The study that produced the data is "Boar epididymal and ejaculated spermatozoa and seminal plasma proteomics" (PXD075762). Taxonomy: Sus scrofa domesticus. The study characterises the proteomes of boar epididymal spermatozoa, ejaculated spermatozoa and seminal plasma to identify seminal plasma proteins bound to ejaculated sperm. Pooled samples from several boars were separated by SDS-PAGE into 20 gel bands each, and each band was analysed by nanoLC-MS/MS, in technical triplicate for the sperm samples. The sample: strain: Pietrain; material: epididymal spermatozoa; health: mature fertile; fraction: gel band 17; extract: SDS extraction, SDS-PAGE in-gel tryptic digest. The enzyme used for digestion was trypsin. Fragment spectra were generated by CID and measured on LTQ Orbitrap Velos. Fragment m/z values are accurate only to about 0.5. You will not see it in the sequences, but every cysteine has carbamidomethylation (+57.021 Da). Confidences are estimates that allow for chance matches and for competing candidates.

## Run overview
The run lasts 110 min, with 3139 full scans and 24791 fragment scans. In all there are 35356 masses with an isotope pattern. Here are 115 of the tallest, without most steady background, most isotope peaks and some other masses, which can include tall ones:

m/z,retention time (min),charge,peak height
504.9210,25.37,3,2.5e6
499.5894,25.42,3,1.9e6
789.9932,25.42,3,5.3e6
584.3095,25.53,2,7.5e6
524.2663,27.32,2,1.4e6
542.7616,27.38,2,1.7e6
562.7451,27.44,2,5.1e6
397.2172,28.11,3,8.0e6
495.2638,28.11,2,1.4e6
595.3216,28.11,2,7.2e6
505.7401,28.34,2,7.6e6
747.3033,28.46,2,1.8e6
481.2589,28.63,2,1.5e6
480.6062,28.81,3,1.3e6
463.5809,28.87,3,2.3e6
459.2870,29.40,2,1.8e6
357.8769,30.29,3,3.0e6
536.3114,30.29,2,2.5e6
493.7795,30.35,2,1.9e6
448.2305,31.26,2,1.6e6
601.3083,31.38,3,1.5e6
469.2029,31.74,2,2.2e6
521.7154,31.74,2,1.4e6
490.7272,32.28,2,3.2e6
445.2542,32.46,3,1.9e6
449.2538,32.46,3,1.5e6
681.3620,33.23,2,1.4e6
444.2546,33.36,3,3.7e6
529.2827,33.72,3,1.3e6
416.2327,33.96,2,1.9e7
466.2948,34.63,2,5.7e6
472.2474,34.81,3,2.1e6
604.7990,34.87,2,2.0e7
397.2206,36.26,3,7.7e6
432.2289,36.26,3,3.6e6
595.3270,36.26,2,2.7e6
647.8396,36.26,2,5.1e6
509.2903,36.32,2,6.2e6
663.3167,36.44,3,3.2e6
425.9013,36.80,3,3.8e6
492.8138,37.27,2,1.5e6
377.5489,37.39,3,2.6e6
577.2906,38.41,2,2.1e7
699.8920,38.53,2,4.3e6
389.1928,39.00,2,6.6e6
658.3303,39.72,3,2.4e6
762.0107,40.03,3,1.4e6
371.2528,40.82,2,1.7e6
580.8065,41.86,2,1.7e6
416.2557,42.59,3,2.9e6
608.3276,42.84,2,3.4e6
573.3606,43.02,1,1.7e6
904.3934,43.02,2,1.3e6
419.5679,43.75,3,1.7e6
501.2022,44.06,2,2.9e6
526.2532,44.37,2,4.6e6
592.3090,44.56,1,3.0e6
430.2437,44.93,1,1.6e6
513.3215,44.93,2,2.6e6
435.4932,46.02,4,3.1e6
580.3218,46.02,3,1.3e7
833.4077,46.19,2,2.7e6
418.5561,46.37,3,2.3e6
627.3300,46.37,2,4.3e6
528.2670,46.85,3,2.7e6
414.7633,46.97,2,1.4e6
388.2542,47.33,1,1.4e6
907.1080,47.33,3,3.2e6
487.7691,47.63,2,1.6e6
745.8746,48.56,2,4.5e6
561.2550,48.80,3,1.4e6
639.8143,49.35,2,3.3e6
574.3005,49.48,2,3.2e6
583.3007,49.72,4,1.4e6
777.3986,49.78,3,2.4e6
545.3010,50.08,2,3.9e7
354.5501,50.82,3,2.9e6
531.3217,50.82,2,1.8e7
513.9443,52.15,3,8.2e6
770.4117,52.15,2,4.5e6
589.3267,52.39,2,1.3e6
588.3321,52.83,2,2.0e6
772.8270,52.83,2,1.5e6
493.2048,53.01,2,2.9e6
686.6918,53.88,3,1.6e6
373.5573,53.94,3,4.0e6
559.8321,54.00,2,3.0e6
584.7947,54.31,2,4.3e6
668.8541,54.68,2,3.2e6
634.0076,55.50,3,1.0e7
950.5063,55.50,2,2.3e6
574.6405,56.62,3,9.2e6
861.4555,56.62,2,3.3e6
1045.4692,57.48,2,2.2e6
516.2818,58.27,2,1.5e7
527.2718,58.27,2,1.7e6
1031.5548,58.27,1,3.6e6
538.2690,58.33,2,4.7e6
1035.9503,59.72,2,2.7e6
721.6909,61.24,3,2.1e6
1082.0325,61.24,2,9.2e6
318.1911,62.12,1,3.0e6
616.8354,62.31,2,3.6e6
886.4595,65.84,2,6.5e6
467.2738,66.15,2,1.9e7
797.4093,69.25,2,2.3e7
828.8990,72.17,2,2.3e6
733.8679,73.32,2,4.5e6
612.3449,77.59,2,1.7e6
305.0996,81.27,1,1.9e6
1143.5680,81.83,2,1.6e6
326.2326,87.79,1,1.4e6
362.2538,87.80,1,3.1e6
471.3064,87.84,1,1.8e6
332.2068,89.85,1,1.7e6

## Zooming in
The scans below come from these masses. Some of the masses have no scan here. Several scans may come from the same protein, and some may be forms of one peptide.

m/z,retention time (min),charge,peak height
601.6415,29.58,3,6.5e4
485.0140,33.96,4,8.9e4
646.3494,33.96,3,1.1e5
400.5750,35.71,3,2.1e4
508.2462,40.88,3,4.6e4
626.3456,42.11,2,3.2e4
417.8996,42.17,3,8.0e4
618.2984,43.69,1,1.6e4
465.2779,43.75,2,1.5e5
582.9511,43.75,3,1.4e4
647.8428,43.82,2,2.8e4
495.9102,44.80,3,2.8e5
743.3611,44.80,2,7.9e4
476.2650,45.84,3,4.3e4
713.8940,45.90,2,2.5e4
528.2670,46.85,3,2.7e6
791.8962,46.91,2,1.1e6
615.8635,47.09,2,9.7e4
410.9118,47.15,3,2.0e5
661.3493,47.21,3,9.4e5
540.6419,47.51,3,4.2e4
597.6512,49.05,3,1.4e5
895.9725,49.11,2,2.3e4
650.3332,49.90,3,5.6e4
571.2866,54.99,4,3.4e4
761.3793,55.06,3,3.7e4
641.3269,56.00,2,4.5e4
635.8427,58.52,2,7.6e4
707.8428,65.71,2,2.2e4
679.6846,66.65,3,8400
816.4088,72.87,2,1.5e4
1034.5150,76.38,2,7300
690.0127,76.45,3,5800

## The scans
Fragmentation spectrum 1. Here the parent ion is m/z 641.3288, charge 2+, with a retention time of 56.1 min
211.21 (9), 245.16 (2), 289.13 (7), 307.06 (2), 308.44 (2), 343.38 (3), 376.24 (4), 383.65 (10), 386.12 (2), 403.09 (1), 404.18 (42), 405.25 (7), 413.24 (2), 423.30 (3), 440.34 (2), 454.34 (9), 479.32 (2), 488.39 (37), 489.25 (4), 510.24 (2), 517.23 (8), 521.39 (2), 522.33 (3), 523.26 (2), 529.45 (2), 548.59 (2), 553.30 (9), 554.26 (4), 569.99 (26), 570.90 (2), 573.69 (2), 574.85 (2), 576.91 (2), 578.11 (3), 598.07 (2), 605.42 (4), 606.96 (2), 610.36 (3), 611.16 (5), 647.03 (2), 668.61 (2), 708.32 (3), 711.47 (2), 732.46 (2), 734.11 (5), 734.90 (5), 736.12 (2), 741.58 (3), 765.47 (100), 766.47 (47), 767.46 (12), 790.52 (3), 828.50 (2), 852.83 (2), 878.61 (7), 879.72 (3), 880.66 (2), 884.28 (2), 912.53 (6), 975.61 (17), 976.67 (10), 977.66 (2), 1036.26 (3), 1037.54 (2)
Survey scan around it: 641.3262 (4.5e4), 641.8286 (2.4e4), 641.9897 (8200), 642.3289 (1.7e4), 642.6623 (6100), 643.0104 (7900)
Ranking: {"[Formyl]-DYPLPDVAHVK": 0.85}
Interpreted peaks:
  454.34 y4
  553.30 y5
  765.47 y7
  383.65 y7^2+
  878.61 y8
  975.61 y9
  488.39 y9^2+
  569.99 y10^2+
  404.18 b3
  517.23 b4
  289.13 b2-18
  386.12 b3-18
  376.24 a3
  405.25 b3 iso1
  554.26 y5 iso1
  766.47 y7 iso1
  879.72 y8 iso1
  976.67 y9 iso1

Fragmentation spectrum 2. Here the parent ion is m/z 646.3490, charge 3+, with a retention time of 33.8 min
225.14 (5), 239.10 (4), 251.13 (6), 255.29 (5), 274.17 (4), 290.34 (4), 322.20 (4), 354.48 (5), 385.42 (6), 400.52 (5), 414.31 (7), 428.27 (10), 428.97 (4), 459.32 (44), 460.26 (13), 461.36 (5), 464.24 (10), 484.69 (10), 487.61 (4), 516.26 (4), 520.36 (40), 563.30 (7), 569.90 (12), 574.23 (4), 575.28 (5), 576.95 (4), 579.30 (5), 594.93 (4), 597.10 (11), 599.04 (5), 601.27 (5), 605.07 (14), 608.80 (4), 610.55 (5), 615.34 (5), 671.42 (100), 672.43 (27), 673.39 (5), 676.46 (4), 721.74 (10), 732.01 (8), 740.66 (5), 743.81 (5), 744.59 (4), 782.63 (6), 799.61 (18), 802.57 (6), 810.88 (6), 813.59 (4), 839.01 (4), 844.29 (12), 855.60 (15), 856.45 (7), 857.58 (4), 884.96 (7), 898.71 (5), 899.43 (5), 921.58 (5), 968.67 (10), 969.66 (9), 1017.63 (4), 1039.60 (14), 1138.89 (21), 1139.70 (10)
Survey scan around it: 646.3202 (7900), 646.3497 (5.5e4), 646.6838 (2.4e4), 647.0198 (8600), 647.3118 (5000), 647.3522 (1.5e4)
Ranking: {"[Acetyl]-AHAERTFIAVKPDGVQR": 0.99}
Interpreted peaks:
  459.32 y4
  671.42 y6
  799.61 y7
  898.71 y8
  844.29 y15^2+
  251.13 b2
  322.20 b3
  855.60 b7
  428.27 b7^2+
  968.67 b8
  484.69 b8^2+
  1039.60 b9
  520.36 b9^2+
  1138.89 b10
  569.90 b10^2+
  460.26 y4 iso1
  672.43 y6 iso1
  856.45 b7 iso1
  1139.70 b10 iso1

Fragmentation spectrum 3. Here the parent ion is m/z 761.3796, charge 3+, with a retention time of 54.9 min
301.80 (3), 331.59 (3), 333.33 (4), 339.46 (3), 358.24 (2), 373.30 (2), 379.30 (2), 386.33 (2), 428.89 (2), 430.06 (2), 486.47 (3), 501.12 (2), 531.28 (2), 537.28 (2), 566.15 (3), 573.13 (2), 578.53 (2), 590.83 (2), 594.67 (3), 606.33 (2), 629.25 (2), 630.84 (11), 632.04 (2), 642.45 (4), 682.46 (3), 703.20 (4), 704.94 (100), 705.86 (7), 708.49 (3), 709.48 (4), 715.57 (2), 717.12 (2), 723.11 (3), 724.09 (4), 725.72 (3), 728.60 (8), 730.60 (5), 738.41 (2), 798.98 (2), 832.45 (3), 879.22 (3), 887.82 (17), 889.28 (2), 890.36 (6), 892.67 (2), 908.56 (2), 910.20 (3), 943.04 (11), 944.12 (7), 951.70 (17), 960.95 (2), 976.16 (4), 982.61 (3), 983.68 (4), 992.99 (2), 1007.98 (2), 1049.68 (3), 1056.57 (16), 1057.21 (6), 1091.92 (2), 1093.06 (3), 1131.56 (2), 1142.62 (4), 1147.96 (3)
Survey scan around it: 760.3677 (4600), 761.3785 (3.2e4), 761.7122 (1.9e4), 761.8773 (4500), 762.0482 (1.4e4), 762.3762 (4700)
Ranking: {"VAPIQGFSAKWDYDKNEWK": 0.99}
Interpreted peaks:
  333.33 y2
  887.82 y14^2+
  951.70 y15^2+
  1007.98 y16^2+
  1056.57 y17^2+
  704.94 y17^3+

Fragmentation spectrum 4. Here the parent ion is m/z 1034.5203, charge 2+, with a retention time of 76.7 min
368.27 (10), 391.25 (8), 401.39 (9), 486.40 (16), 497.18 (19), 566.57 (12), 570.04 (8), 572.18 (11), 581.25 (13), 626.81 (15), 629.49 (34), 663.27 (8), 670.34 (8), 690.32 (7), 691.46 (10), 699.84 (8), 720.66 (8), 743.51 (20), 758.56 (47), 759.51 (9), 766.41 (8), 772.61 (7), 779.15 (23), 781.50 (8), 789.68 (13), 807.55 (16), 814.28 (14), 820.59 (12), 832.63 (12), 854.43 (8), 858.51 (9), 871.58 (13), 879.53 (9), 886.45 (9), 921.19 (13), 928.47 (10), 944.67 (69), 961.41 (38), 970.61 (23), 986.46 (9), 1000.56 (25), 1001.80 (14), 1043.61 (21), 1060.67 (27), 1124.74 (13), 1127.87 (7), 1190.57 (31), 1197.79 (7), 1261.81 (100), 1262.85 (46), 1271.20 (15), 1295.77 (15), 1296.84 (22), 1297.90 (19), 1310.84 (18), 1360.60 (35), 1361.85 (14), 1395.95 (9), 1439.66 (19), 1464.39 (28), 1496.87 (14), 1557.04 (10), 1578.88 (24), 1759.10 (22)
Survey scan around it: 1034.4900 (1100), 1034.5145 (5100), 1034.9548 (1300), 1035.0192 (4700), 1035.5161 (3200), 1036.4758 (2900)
Ranking: {"YM[Oxidation]GSGPVVAM[Oxidation]VWEGLNVVK": 0.99}
Interpreted peaks:
  629.49 y6
  758.56 y7
  944.67 y8
  1043.61 y9
  1190.57 y10
  1261.81 y11
  1360.60 y12
  1557.04 y14
  779.15 y14^2+
  879.53 y17^2+
  368.27 b3
  807.55 b8
  1124.74 b11
  1310.84 b12
  1439.66 b13
  1496.87 b14
  690.32 b7-18
  581.25 a6
  759.51 y7 iso1
  1262.85 y11 iso1

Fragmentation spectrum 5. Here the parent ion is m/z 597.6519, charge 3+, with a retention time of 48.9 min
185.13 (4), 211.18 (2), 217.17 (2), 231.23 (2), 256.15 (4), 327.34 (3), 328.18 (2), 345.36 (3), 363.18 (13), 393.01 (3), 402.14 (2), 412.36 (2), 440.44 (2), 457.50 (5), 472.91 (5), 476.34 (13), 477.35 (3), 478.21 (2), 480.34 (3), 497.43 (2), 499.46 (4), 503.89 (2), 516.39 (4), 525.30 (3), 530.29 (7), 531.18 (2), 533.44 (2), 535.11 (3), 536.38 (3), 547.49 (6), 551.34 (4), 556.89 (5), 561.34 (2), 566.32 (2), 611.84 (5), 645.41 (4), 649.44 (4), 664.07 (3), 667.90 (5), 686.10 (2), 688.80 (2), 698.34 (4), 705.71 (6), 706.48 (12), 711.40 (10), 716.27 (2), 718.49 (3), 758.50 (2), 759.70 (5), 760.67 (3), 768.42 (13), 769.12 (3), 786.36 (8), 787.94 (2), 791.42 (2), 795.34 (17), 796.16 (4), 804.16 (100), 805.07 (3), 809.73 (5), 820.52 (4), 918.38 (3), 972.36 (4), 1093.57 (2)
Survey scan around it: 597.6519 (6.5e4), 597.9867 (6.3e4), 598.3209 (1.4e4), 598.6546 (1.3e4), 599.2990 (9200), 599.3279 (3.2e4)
Ranking: {"AIANSLKSWNETLSTR": 0.99}
Interpreted peaks:
  363.18 y3
  476.34 y4
  706.48 y6
  820.52 y7
  503.89 y8^2+
  1093.57 y9
  547.49 y9^2+
  667.90 y11^2+
  711.40 y12^2+
  768.42 y13^2+
  804.16 y14^2+
  185.13 b2
  256.15 b3
  698.34 b7
  758.50 b14^2+
  795.34 y14-18^2+ or y14-17^2+
  477.35 y4 iso1

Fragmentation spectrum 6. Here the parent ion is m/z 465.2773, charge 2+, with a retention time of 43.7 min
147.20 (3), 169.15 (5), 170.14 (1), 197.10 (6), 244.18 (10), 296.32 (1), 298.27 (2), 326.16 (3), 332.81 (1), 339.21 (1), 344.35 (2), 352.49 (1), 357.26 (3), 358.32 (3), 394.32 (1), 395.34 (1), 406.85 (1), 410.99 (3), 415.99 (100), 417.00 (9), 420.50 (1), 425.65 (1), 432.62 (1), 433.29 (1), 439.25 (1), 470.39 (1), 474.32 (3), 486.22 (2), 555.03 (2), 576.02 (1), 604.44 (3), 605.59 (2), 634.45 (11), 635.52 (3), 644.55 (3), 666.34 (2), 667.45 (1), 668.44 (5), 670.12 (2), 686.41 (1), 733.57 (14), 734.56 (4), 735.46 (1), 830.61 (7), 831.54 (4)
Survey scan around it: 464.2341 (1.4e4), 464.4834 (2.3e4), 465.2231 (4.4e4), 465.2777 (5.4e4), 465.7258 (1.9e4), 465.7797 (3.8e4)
Ranking: {"VPVCLTLK": 0.98}
Interpreted peaks:
  147.20 y1
  474.32 y4
  634.45 y5
  733.57 y6
  830.61 y7
  415.99 y7^2+
  197.10 b2
  344.35 y3-17
  169.15 a2
  635.52 y5 iso1
  734.56 y6 iso1
  831.54 y7 iso1

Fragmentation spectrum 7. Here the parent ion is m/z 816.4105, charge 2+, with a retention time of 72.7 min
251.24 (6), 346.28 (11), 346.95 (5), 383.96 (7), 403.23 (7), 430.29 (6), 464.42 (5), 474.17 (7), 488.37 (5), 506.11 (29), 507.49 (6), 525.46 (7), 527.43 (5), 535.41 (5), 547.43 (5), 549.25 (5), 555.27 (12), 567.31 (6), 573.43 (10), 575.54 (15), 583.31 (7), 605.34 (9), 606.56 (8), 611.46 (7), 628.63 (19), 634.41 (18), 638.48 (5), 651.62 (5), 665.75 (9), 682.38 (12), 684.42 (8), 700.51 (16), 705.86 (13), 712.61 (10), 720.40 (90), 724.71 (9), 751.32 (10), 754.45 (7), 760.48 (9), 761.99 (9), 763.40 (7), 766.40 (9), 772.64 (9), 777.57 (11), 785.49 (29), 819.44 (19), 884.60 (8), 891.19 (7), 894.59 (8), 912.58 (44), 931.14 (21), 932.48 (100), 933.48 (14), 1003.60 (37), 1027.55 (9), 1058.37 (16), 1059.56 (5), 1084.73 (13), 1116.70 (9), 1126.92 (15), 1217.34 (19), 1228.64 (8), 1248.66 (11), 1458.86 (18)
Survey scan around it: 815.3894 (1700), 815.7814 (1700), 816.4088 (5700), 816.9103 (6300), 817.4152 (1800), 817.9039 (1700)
Ranking: {"GLTDELALVDVDESR": 0.99}
Interpreted peaks:
  605.34 y5
  720.40 y6
  819.44 y7
  932.48 y8
  1003.60 y9
  1116.70 y10
  700.51 b7
  912.58 b9
  1027.55 b10
  1228.64 y11-17
  611.46 b6-18
  682.38 b7-18
  894.59 b9-18
  785.49 a8
  884.60 a9
  933.48 y8 iso1

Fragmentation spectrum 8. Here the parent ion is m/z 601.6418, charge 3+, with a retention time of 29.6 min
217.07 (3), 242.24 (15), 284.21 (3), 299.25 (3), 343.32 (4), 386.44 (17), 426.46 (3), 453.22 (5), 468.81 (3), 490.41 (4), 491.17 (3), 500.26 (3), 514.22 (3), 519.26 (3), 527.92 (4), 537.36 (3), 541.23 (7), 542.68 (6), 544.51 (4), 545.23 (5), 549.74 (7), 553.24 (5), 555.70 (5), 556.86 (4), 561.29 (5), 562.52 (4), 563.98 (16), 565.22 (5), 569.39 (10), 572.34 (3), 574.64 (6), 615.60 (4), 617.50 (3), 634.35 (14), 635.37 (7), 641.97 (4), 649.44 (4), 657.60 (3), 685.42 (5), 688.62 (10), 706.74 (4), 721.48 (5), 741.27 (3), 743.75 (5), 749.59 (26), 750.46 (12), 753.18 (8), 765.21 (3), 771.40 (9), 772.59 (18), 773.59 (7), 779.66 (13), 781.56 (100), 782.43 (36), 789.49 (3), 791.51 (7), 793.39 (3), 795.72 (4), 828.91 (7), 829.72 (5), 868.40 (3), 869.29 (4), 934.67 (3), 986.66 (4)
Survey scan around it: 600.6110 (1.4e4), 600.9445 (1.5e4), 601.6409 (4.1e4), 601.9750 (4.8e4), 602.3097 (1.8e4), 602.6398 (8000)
Ranking: {"LKGETM[Oxidation]DLQHGSPFVK": 0.99}
Interpreted peaks:
  490.41 y4
  634.35 y6
  771.40 y7
  386.44 y7^2+
  688.62 y12^2+
  781.56 y14^2+
  242.24 b2
  299.25 b3
  791.51 b7
  779.66 b14^2+
  772.59 y14-18^2+
  563.98 y15^3+ or y10^2+
  635.37 y6 iso1

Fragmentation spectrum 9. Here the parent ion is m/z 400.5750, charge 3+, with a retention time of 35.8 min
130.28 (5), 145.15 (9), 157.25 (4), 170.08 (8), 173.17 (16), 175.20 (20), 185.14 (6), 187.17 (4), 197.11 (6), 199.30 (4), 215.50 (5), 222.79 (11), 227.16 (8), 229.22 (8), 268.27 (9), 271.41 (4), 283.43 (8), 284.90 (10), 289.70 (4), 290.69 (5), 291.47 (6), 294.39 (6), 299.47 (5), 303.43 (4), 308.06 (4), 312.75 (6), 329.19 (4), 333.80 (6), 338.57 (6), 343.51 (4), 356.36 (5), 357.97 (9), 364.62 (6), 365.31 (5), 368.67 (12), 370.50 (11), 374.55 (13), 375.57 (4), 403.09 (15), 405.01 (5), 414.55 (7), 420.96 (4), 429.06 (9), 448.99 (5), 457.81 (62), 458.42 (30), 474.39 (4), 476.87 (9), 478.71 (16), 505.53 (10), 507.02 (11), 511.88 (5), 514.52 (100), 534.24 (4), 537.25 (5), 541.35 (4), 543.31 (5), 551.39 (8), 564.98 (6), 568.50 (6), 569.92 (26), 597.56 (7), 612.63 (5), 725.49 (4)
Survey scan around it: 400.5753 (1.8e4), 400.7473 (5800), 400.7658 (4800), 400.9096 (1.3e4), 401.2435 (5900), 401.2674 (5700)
Ranking: {"ATLSIGSIPGRK": 0.99}
Interpreted peaks:
  229.22 y4^2+
  357.97 y7^2+
  457.81 y9^2+
  514.52 y10^2+
  564.98 y11^2+
  173.17 b2
  543.31 b6
  505.53 y10-18^2+
  268.27 b3-18
  145.15 a2

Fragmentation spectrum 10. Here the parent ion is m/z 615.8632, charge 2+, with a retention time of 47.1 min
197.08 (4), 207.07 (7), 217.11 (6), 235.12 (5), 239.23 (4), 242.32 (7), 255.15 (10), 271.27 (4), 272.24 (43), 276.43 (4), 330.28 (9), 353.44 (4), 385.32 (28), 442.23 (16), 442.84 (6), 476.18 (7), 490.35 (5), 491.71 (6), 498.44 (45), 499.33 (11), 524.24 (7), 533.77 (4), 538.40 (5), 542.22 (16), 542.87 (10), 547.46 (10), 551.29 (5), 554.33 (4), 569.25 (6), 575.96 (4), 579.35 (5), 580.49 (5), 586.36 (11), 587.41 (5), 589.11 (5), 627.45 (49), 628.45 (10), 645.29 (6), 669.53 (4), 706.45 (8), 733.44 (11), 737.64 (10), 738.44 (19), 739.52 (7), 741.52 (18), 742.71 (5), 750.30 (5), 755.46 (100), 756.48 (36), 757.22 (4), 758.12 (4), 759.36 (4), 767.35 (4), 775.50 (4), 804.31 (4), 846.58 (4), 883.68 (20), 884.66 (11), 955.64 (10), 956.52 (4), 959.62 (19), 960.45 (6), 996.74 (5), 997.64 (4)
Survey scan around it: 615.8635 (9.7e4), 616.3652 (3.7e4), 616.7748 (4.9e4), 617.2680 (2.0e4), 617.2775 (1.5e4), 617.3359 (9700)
Ranking: {"FSLKQELIPR": 0.99}
Interpreted peaks:
  272.24 y2
  385.32 y3
  498.44 y4
  627.45 y5
  755.46 y6
  883.68 y7
  442.23 y7^2+
  996.74 y8
  235.12 b2
  733.44 b6
  846.58 b7
  959.62 b8
  255.15 y2-17
  738.44 y6-17
  217.11 b2-18
  330.28 b3-18
  586.36 b5-18
  499.33 y4 iso1
  628.45 y5 iso1
  739.52 y6-17 iso1
  756.48 y6 iso1
  884.66 y7 iso1
  960.45 b8 iso1

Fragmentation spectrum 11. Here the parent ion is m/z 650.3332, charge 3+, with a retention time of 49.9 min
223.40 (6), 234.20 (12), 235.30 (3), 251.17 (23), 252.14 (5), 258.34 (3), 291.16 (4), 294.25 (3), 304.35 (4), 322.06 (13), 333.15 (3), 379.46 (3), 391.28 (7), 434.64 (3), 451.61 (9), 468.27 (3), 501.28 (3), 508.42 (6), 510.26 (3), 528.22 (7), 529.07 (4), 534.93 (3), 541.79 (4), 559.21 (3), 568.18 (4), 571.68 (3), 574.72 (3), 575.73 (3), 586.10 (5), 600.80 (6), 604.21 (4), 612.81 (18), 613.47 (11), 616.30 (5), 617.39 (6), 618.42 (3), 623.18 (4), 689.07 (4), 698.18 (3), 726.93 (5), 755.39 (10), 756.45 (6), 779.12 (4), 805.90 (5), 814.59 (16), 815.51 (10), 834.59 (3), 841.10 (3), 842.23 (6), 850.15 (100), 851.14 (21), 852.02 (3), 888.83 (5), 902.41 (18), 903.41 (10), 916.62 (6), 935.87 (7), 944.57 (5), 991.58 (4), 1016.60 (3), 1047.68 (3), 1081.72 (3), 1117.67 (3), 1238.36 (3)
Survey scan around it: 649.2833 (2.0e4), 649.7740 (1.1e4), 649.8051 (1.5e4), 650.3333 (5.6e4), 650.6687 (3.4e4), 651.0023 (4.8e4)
Ranking: {"IHAGPLEDTLFLNHSER": 0.99}
Interpreted peaks:
  391.28 y3
  528.22 y4
  755.39 y6
  902.41 y7
  451.61 y7^2+
  508.42 y8^2+
  616.30 y10^2+
  850.15 y15^2+
  612.81 y16^3+
  251.17 b2
  1047.68 b10
  510.26 y4-18
  294.25 a3
  322.06 b3 or y5^2+
  814.59 y14^2+ or b15-18^2+
  756.45 y6 iso1
  903.41 y7 iso1

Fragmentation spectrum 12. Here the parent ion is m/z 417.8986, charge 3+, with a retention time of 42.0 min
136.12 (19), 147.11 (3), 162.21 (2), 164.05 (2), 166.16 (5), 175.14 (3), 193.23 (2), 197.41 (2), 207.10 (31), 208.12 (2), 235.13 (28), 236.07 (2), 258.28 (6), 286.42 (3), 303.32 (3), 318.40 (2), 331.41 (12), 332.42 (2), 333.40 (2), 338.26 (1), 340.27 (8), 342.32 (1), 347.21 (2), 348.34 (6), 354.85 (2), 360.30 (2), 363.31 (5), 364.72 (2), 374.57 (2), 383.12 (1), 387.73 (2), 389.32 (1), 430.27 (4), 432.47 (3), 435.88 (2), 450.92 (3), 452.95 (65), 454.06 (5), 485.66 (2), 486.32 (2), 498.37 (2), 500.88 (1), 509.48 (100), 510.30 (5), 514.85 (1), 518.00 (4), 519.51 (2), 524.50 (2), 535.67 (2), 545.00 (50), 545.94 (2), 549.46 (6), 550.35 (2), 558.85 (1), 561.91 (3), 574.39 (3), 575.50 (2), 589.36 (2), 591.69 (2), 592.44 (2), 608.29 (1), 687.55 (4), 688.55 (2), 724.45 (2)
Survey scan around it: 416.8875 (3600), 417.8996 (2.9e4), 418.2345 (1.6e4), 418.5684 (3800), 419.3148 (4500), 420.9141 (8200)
Ranking: {"YALPVYVDRR": 0.98}
Interpreted peaks:
  175.14 y1
  331.41 y2
  452.95 y7^2+
  509.48 y8^2+
  340.27 y8^3+
  545.00 y9^2+
  235.13 b2
  348.34 b3
  207.10 a2
  136.12 imm(Y)

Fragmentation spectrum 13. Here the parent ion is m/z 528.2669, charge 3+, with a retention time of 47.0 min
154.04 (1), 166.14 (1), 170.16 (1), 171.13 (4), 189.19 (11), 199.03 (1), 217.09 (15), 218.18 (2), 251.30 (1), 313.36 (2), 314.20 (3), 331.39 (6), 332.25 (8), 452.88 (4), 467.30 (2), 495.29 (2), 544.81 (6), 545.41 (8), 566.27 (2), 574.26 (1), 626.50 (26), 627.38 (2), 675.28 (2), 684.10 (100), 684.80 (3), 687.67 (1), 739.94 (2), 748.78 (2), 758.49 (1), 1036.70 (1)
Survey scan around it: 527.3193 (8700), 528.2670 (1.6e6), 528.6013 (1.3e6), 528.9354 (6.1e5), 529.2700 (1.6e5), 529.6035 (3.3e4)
Relative to scan 12, this peptide measures about 331.10 Da heavier. Shared peaks include scan 12's y7^2+ and y9^2+. Shifted by that mass: scan 12's b2 to 566.27 (b5 here).
Ranking: {"SEDYALPVYVDRR": 0.99}
Interpreted peaks:
  545.41 y4
  452.88 y7^2+
  544.81 y9^2+
  626.50 y10^2+
  684.10 y11^2+
  217.09 b2
  332.25 b3
  495.29 b4
  566.27 b5
  313.36 y2-18
  189.19 a2

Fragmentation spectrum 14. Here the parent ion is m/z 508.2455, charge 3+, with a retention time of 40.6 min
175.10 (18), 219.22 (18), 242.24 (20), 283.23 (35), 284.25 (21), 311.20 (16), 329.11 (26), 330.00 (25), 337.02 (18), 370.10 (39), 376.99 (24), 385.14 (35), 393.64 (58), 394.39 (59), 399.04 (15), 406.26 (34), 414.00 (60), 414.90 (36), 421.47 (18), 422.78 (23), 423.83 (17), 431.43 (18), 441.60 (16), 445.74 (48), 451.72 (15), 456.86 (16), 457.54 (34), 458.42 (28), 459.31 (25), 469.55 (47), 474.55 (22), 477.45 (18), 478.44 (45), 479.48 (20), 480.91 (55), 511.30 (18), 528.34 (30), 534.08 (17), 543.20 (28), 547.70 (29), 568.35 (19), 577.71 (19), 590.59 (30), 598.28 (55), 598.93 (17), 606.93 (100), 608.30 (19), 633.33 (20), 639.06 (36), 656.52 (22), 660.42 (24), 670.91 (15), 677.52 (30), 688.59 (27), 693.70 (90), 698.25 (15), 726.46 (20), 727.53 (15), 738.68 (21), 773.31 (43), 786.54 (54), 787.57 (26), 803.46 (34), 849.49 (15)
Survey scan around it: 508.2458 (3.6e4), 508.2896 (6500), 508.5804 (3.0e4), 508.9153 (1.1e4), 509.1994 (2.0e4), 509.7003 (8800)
Ranking: {"M[Oxidation]YQEEGLKAFYK": 0.99}
Interpreted peaks:
  528.34 y4
  656.52 y5
  385.14 y6^2+
  414.00 y7^2+
  478.44 y8^2+
  606.93 y10^2+
  688.59 y11^2+
  311.20 b2
  568.35 b4
  511.30 y4-17
  283.23 a2
  534.08 b9^2+ or y9-18^2+

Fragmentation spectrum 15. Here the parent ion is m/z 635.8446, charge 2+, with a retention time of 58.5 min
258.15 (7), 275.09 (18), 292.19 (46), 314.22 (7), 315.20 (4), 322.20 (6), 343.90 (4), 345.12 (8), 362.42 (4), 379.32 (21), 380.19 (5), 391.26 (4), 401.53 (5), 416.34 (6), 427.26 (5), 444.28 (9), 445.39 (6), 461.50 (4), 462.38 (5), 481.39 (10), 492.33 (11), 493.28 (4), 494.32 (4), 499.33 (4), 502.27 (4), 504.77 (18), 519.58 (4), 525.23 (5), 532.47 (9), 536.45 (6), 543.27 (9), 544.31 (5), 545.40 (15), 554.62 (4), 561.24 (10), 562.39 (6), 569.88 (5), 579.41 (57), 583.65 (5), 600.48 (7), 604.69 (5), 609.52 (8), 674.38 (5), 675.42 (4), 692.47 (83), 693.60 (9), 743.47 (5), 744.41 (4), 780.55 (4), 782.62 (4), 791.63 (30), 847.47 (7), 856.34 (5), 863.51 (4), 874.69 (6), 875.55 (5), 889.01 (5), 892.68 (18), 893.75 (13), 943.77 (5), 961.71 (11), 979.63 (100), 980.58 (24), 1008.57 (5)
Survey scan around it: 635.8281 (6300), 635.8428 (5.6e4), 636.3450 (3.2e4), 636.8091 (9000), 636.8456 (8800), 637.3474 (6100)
Ranking: {"YQSTVISLGFR": 0.99}
Interpreted peaks:
  322.20 y2
  492.33 y4
  579.41 y5
  692.47 y6
  791.63 y7
  979.63 y9
  292.19 b2
  961.71 y9-18
  481.39 y9-18^2+
  545.40 y10-18^2+
  275.09 b2-17
  462.38 b4-18
  379.32 y3 or b3
  892.68 y8 or b8
  493.28 y4 iso1
  693.60 y6 iso1
  980.58 y9 iso1

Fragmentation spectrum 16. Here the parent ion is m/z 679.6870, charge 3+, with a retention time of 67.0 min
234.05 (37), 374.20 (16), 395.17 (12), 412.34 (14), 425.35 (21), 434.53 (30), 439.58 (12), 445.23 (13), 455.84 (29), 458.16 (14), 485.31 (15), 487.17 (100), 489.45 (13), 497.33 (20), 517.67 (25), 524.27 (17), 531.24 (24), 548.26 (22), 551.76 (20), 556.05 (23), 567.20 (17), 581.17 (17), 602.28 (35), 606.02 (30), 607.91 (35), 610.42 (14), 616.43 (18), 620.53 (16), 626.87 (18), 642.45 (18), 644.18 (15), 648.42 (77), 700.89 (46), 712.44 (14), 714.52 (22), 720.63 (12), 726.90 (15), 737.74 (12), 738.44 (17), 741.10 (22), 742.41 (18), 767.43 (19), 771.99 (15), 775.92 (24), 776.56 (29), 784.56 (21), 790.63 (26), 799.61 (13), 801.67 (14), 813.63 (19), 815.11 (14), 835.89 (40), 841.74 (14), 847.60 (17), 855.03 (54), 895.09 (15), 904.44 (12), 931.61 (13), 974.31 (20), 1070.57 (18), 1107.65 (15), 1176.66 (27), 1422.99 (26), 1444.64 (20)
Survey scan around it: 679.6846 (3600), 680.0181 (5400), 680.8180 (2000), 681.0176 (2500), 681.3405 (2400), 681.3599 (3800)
Ranking: no peptide assigned

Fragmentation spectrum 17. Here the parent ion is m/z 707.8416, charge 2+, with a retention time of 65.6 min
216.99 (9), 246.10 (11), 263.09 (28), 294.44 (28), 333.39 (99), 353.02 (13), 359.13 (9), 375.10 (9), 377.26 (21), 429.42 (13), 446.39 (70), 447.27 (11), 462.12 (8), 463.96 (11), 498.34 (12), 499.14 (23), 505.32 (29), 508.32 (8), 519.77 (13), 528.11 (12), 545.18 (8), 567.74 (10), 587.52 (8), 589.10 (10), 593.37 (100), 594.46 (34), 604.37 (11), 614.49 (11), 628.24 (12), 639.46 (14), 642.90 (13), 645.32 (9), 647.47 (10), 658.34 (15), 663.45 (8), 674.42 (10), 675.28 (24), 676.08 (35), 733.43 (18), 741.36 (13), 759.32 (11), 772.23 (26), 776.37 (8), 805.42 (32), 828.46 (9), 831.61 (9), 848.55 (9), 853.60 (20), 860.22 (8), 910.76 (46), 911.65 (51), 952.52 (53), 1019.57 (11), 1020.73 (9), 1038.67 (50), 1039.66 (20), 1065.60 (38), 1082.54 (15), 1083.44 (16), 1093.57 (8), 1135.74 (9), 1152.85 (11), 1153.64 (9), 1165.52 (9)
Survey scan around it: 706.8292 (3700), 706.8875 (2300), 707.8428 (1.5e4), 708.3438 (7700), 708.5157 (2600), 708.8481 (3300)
Ranking: {"M[Oxidation]DNQGFLFITGR": 0.98}
Interpreted peaks:
  333.39 y3
  446.39 y4
  593.37 y5
  853.60 y7
  910.76 y8
  1038.67 y9
  1152.85 y10
  263.09 b2
  377.26 b3
  505.32 b4
  1082.54 b9
  429.42 y4-17
  359.13 b3-18
  545.18 b5-17
  805.42 b7-17
  952.52 b8-17
  1065.60 b9-17
  447.27 y4 iso1
  594.46 y5 iso1
  1039.66 y9 iso1

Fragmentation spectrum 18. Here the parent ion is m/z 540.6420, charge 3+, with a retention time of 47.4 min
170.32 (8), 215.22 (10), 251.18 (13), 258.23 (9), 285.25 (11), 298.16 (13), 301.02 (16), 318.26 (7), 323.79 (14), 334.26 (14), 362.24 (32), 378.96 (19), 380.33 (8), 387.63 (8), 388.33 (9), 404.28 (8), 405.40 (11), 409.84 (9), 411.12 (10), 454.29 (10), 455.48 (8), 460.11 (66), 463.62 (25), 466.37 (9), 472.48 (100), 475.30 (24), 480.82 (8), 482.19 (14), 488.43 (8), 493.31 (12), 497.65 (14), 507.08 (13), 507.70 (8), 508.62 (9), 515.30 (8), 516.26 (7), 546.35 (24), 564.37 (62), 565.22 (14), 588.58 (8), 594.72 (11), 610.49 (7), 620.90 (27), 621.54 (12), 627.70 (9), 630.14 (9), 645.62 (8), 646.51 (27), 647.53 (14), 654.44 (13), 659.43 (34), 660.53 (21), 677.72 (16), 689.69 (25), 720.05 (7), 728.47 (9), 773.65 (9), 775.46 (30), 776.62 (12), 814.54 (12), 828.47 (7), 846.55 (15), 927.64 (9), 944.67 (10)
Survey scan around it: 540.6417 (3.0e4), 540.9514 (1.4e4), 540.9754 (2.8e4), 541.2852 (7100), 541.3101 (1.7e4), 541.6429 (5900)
Ranking: {"ELHLAIPAEITREK": 0.99}
Interpreted peaks:
  646.51 y5
  323.79 y5^2+
  775.46 y6
  846.55 y7
  472.48 y8^2+
  620.90 y11^2+
  689.69 y12^2+
  460.11 y12^3+
  380.33 b3
  493.31 b4
  258.23 y2-18
  515.30 y4-18
  828.47 y7-18
  362.24 b3-18
  475.30 b4-18
  546.35 b5-18
  659.43 b6-18
  378.96 b7-18^2+
  728.47 b13-18^2+
  215.22 a2
  564.37 b5 or y10^2+
  647.53 y5 iso1
  776.62 y6 iso1

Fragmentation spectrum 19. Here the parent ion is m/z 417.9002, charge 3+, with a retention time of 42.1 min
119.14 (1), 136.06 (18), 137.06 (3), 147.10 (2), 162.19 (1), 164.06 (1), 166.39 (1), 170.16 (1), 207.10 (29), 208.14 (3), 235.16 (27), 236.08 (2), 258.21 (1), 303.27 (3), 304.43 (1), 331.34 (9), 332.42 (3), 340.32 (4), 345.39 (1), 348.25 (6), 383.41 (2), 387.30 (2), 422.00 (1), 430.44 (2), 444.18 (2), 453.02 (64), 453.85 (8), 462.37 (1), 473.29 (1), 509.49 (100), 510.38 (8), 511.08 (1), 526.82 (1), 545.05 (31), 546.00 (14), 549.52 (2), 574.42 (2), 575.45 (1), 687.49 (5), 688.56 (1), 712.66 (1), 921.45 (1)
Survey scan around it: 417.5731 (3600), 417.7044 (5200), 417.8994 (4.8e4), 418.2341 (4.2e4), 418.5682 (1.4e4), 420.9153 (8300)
Same precursor as scan 12 and at about the same time. The peaks in common include scan 12's b2, b3, y2, y7^2+, y8^2+ and y9^2+.
Ranking: {"YALPVYVDRR": 0.65}
Interpreted peaks:
  331.34 y2
  453.02 y7^2+
  509.49 y8^2+
  545.05 y9^2+
  235.16 b2
  348.25 b3
  207.10 a2
  136.06 imm(Y)

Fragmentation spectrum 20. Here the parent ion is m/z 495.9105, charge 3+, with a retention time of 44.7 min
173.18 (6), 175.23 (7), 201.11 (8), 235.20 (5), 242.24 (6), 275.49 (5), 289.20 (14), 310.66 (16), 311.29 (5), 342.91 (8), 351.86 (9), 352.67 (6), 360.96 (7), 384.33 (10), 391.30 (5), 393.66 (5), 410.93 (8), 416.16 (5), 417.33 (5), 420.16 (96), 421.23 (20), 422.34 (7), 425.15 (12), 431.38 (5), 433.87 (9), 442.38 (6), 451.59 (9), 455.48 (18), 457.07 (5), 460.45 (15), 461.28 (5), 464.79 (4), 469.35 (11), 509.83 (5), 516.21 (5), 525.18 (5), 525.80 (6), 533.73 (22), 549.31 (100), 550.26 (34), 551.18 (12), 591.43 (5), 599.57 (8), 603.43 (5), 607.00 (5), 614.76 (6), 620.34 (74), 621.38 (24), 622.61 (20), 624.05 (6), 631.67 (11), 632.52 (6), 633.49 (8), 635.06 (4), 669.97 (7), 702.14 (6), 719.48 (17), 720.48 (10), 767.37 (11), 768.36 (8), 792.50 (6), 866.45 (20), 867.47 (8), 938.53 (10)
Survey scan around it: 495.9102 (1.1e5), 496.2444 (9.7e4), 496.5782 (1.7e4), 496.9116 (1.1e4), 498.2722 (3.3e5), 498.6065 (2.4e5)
Ranking: {"LKFNESFAEMNR": 0.99}
Interpreted peaks:
  175.23 y1
  289.20 y2
  420.16 y3
  549.31 y4
  620.34 y5
  310.66 y5^2+
  767.37 y6
  384.33 y6^2+
  242.24 b2
  719.48 b6
  866.45 b7
  433.87 b7^2+
  469.35 b8^2+
  533.73 b9^2+
  599.57 b10^2+
  460.45 b8-18^2+
  421.23 y3 iso1
  550.26 y4 iso1
  621.38 y5 iso1
  720.48 b6 iso1
  867.47 b7 iso1

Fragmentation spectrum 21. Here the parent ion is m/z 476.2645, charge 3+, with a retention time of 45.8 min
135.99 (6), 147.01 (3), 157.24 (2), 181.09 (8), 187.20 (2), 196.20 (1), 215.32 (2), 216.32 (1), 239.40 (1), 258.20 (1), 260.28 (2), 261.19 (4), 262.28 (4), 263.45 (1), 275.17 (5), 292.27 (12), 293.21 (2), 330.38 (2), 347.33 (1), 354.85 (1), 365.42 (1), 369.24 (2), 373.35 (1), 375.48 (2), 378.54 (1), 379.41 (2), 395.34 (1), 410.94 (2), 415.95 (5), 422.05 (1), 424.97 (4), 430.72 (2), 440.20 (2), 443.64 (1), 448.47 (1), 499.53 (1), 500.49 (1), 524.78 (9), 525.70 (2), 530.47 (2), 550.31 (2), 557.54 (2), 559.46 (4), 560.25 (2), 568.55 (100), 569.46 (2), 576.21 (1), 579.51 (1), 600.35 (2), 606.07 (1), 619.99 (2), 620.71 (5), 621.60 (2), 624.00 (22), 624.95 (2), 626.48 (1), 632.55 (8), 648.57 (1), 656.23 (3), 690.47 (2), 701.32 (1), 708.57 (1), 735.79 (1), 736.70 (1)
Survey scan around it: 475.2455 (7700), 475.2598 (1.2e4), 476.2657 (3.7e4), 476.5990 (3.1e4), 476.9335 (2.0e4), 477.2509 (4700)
Ranking: {"YQSTVISLGFRR": 0.99}
Interpreted peaks:
  424.97 y7^2+
  524.78 y9^2+
  568.55 y10^2+
  632.55 y11^2+
  292.27 b2
  275.17 b2-17

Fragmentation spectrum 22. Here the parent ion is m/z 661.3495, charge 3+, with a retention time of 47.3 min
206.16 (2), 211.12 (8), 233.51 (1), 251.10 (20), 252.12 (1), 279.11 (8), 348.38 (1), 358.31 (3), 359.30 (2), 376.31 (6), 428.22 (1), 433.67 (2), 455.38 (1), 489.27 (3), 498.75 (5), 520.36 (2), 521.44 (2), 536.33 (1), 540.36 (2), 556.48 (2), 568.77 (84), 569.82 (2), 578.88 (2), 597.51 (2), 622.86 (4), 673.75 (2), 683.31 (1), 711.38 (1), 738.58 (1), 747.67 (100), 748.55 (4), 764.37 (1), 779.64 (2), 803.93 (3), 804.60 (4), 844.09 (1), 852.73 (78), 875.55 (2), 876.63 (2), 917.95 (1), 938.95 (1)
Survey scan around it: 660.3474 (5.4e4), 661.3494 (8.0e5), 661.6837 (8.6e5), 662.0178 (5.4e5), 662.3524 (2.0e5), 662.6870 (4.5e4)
Ranking: {"DYPLPDVAHVKNLSASQK": 0.90}
Interpreted peaks:
  875.55 y8
  498.75 y14^3+
  803.93 y15^2+
  852.73 y16^2+
  568.77 y16^3+
  279.11 b2
  376.31 b3
  489.27 b4
  358.31 b3-18
  251.10 a2
  747.67 y14^2+ or y7

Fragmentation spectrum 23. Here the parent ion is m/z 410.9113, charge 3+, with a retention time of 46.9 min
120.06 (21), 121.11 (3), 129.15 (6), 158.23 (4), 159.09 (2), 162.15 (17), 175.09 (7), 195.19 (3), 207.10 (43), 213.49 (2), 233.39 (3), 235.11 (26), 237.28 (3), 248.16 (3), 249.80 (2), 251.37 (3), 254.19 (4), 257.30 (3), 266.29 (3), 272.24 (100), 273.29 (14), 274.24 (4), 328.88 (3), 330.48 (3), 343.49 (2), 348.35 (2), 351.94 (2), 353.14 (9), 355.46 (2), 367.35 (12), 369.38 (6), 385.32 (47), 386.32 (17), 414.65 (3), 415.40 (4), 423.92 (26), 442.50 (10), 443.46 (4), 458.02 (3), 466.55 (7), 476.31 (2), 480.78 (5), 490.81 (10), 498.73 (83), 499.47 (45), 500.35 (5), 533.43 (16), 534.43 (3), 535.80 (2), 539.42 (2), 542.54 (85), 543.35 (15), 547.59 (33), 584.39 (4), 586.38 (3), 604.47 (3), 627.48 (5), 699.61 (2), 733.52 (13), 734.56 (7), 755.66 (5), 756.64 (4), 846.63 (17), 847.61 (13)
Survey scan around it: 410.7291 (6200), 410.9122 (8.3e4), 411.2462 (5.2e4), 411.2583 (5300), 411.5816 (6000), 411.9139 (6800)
Same neutral mass as scan 10, in a different charge state and at about the same time. Recurring here: that scan's b2, b6, b7, y2, y3, y5 and y7^2+.
Ranking: {"FSLKQELIPR": 0.99}
Interpreted peaks:
  175.09 y1
  272.24 y2
  385.32 y3
  627.48 y5
  442.50 y7^2+
  498.73 y8^2+
  542.54 y9^2+
  235.11 b2
  348.35 b3
  476.31 b4
  604.47 b5
  733.52 b6
  846.63 b7
  423.92 b7^2+
  533.43 y9-18^2+
  207.10 a2
  367.35 b6^2+ or y3-18
  120.06 imm(F)
  386.32 y3 iso1
  734.56 b6 iso1

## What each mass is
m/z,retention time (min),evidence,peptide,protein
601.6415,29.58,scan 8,LKGETM[Oxidation]DLQHGSPFVK,LDHAL6B
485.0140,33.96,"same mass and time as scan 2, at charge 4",[Acetyl]-AHAERTFIAVKPDGVQR,NME2
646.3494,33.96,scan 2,[Acetyl]-AHAERTFIAVKPDGVQR,NME2
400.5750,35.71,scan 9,ATLSIGSIPGRK,Fibrous sheath CABYR-binding protein (A0A8D1ARU7)
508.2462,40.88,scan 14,M[Oxidation]YQEEGLKAFYK,SLC25A3
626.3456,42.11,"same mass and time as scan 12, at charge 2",YALPVYVDRR,COX4I1
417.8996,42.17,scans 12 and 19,YALPVYVDRR,COX4I1
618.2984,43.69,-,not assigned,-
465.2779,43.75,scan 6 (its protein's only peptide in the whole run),VPVCLTLK,FAM24B (rests on one peptide)
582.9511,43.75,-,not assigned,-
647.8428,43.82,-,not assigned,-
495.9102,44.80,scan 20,LKFNESFAEMNR,COX4I1
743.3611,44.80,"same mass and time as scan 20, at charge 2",LKFNESFAEMNR,COX4I1
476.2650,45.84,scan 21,YQSTVISLGFRR,SPMIP10
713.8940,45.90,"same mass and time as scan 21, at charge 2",YQSTVISLGFRR,SPMIP10
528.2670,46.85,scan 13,SEDYALPVYVDRR,COX4I1
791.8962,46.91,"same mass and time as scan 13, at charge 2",SEDYALPVYVDRR,COX4I1
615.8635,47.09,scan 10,FSLKQELIPR,SPMIP10
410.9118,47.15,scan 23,FSLKQELIPR,SPMIP10
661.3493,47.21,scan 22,DYPLPDVAHVKNLSASQK,COX4I1
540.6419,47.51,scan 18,ELHLAIPAEITREK,IZUMO family member 4 (A0A4X1VU45)
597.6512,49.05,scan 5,AIANSLKSWNETLSTR,ATP5PD
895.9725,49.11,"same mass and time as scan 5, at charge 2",AIANSLKSWNETLSTR,ATP5PD
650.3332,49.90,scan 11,IHAGPLEDTLFLNHSER,SPMIP10
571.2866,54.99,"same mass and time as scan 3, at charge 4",VAPIQGFSAKWDYDKNEWK,COX4I1
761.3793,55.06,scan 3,VAPIQGFSAKWDYDKNEWK,COX4I1
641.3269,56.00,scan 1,[Formyl]-DYPLPDVAHVK,COX4I1
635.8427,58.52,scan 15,YQSTVISLGFR,SPMIP10
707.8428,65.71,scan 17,M[Oxidation]DNQGFLFITGR,ACSBG2
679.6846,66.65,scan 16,not assigned,-
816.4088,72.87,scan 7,GLTDELALVDVDESR,LDHAL6B
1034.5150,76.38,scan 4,YM[Oxidation]GSGPVVAM[Oxidation]VWEGLNVVK,NME2
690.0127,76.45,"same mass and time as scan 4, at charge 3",YM[Oxidation]GSGPVVAM[Oxidation]VWEGLNVVK,NME2

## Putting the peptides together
- Scans 1, 3, 12, 13, 20 and 22: 6 peptides of Cytochrome c oxidase subunit 4 (COX4I1, A0A5G2QPD2). These scans cover residues 64-94, 118-129 and 184-202 of its 203 residues. Scan 19 may belong here too.
- Scans 2 and 4: 2 peptides of Nucleoside diphosphate kinase B (NME2, Q2EN76). These scans cover residues 2-18 and 67-85 of its 152 residues.
- Scans 7 and 8: 2 peptides of L-lactate dehydrogenase (LDHAL6B, A0A0K0KW08). These scans cover residues 92-122 of its 381 residues.
- Scans 10, 11, 15, 21 and 23: 4 peptides of Testis expressed 43 (SPMIP10, A0A8D1APA3). These scans cover residues 47-56, 81-97 and 129-140 of its 143 residues.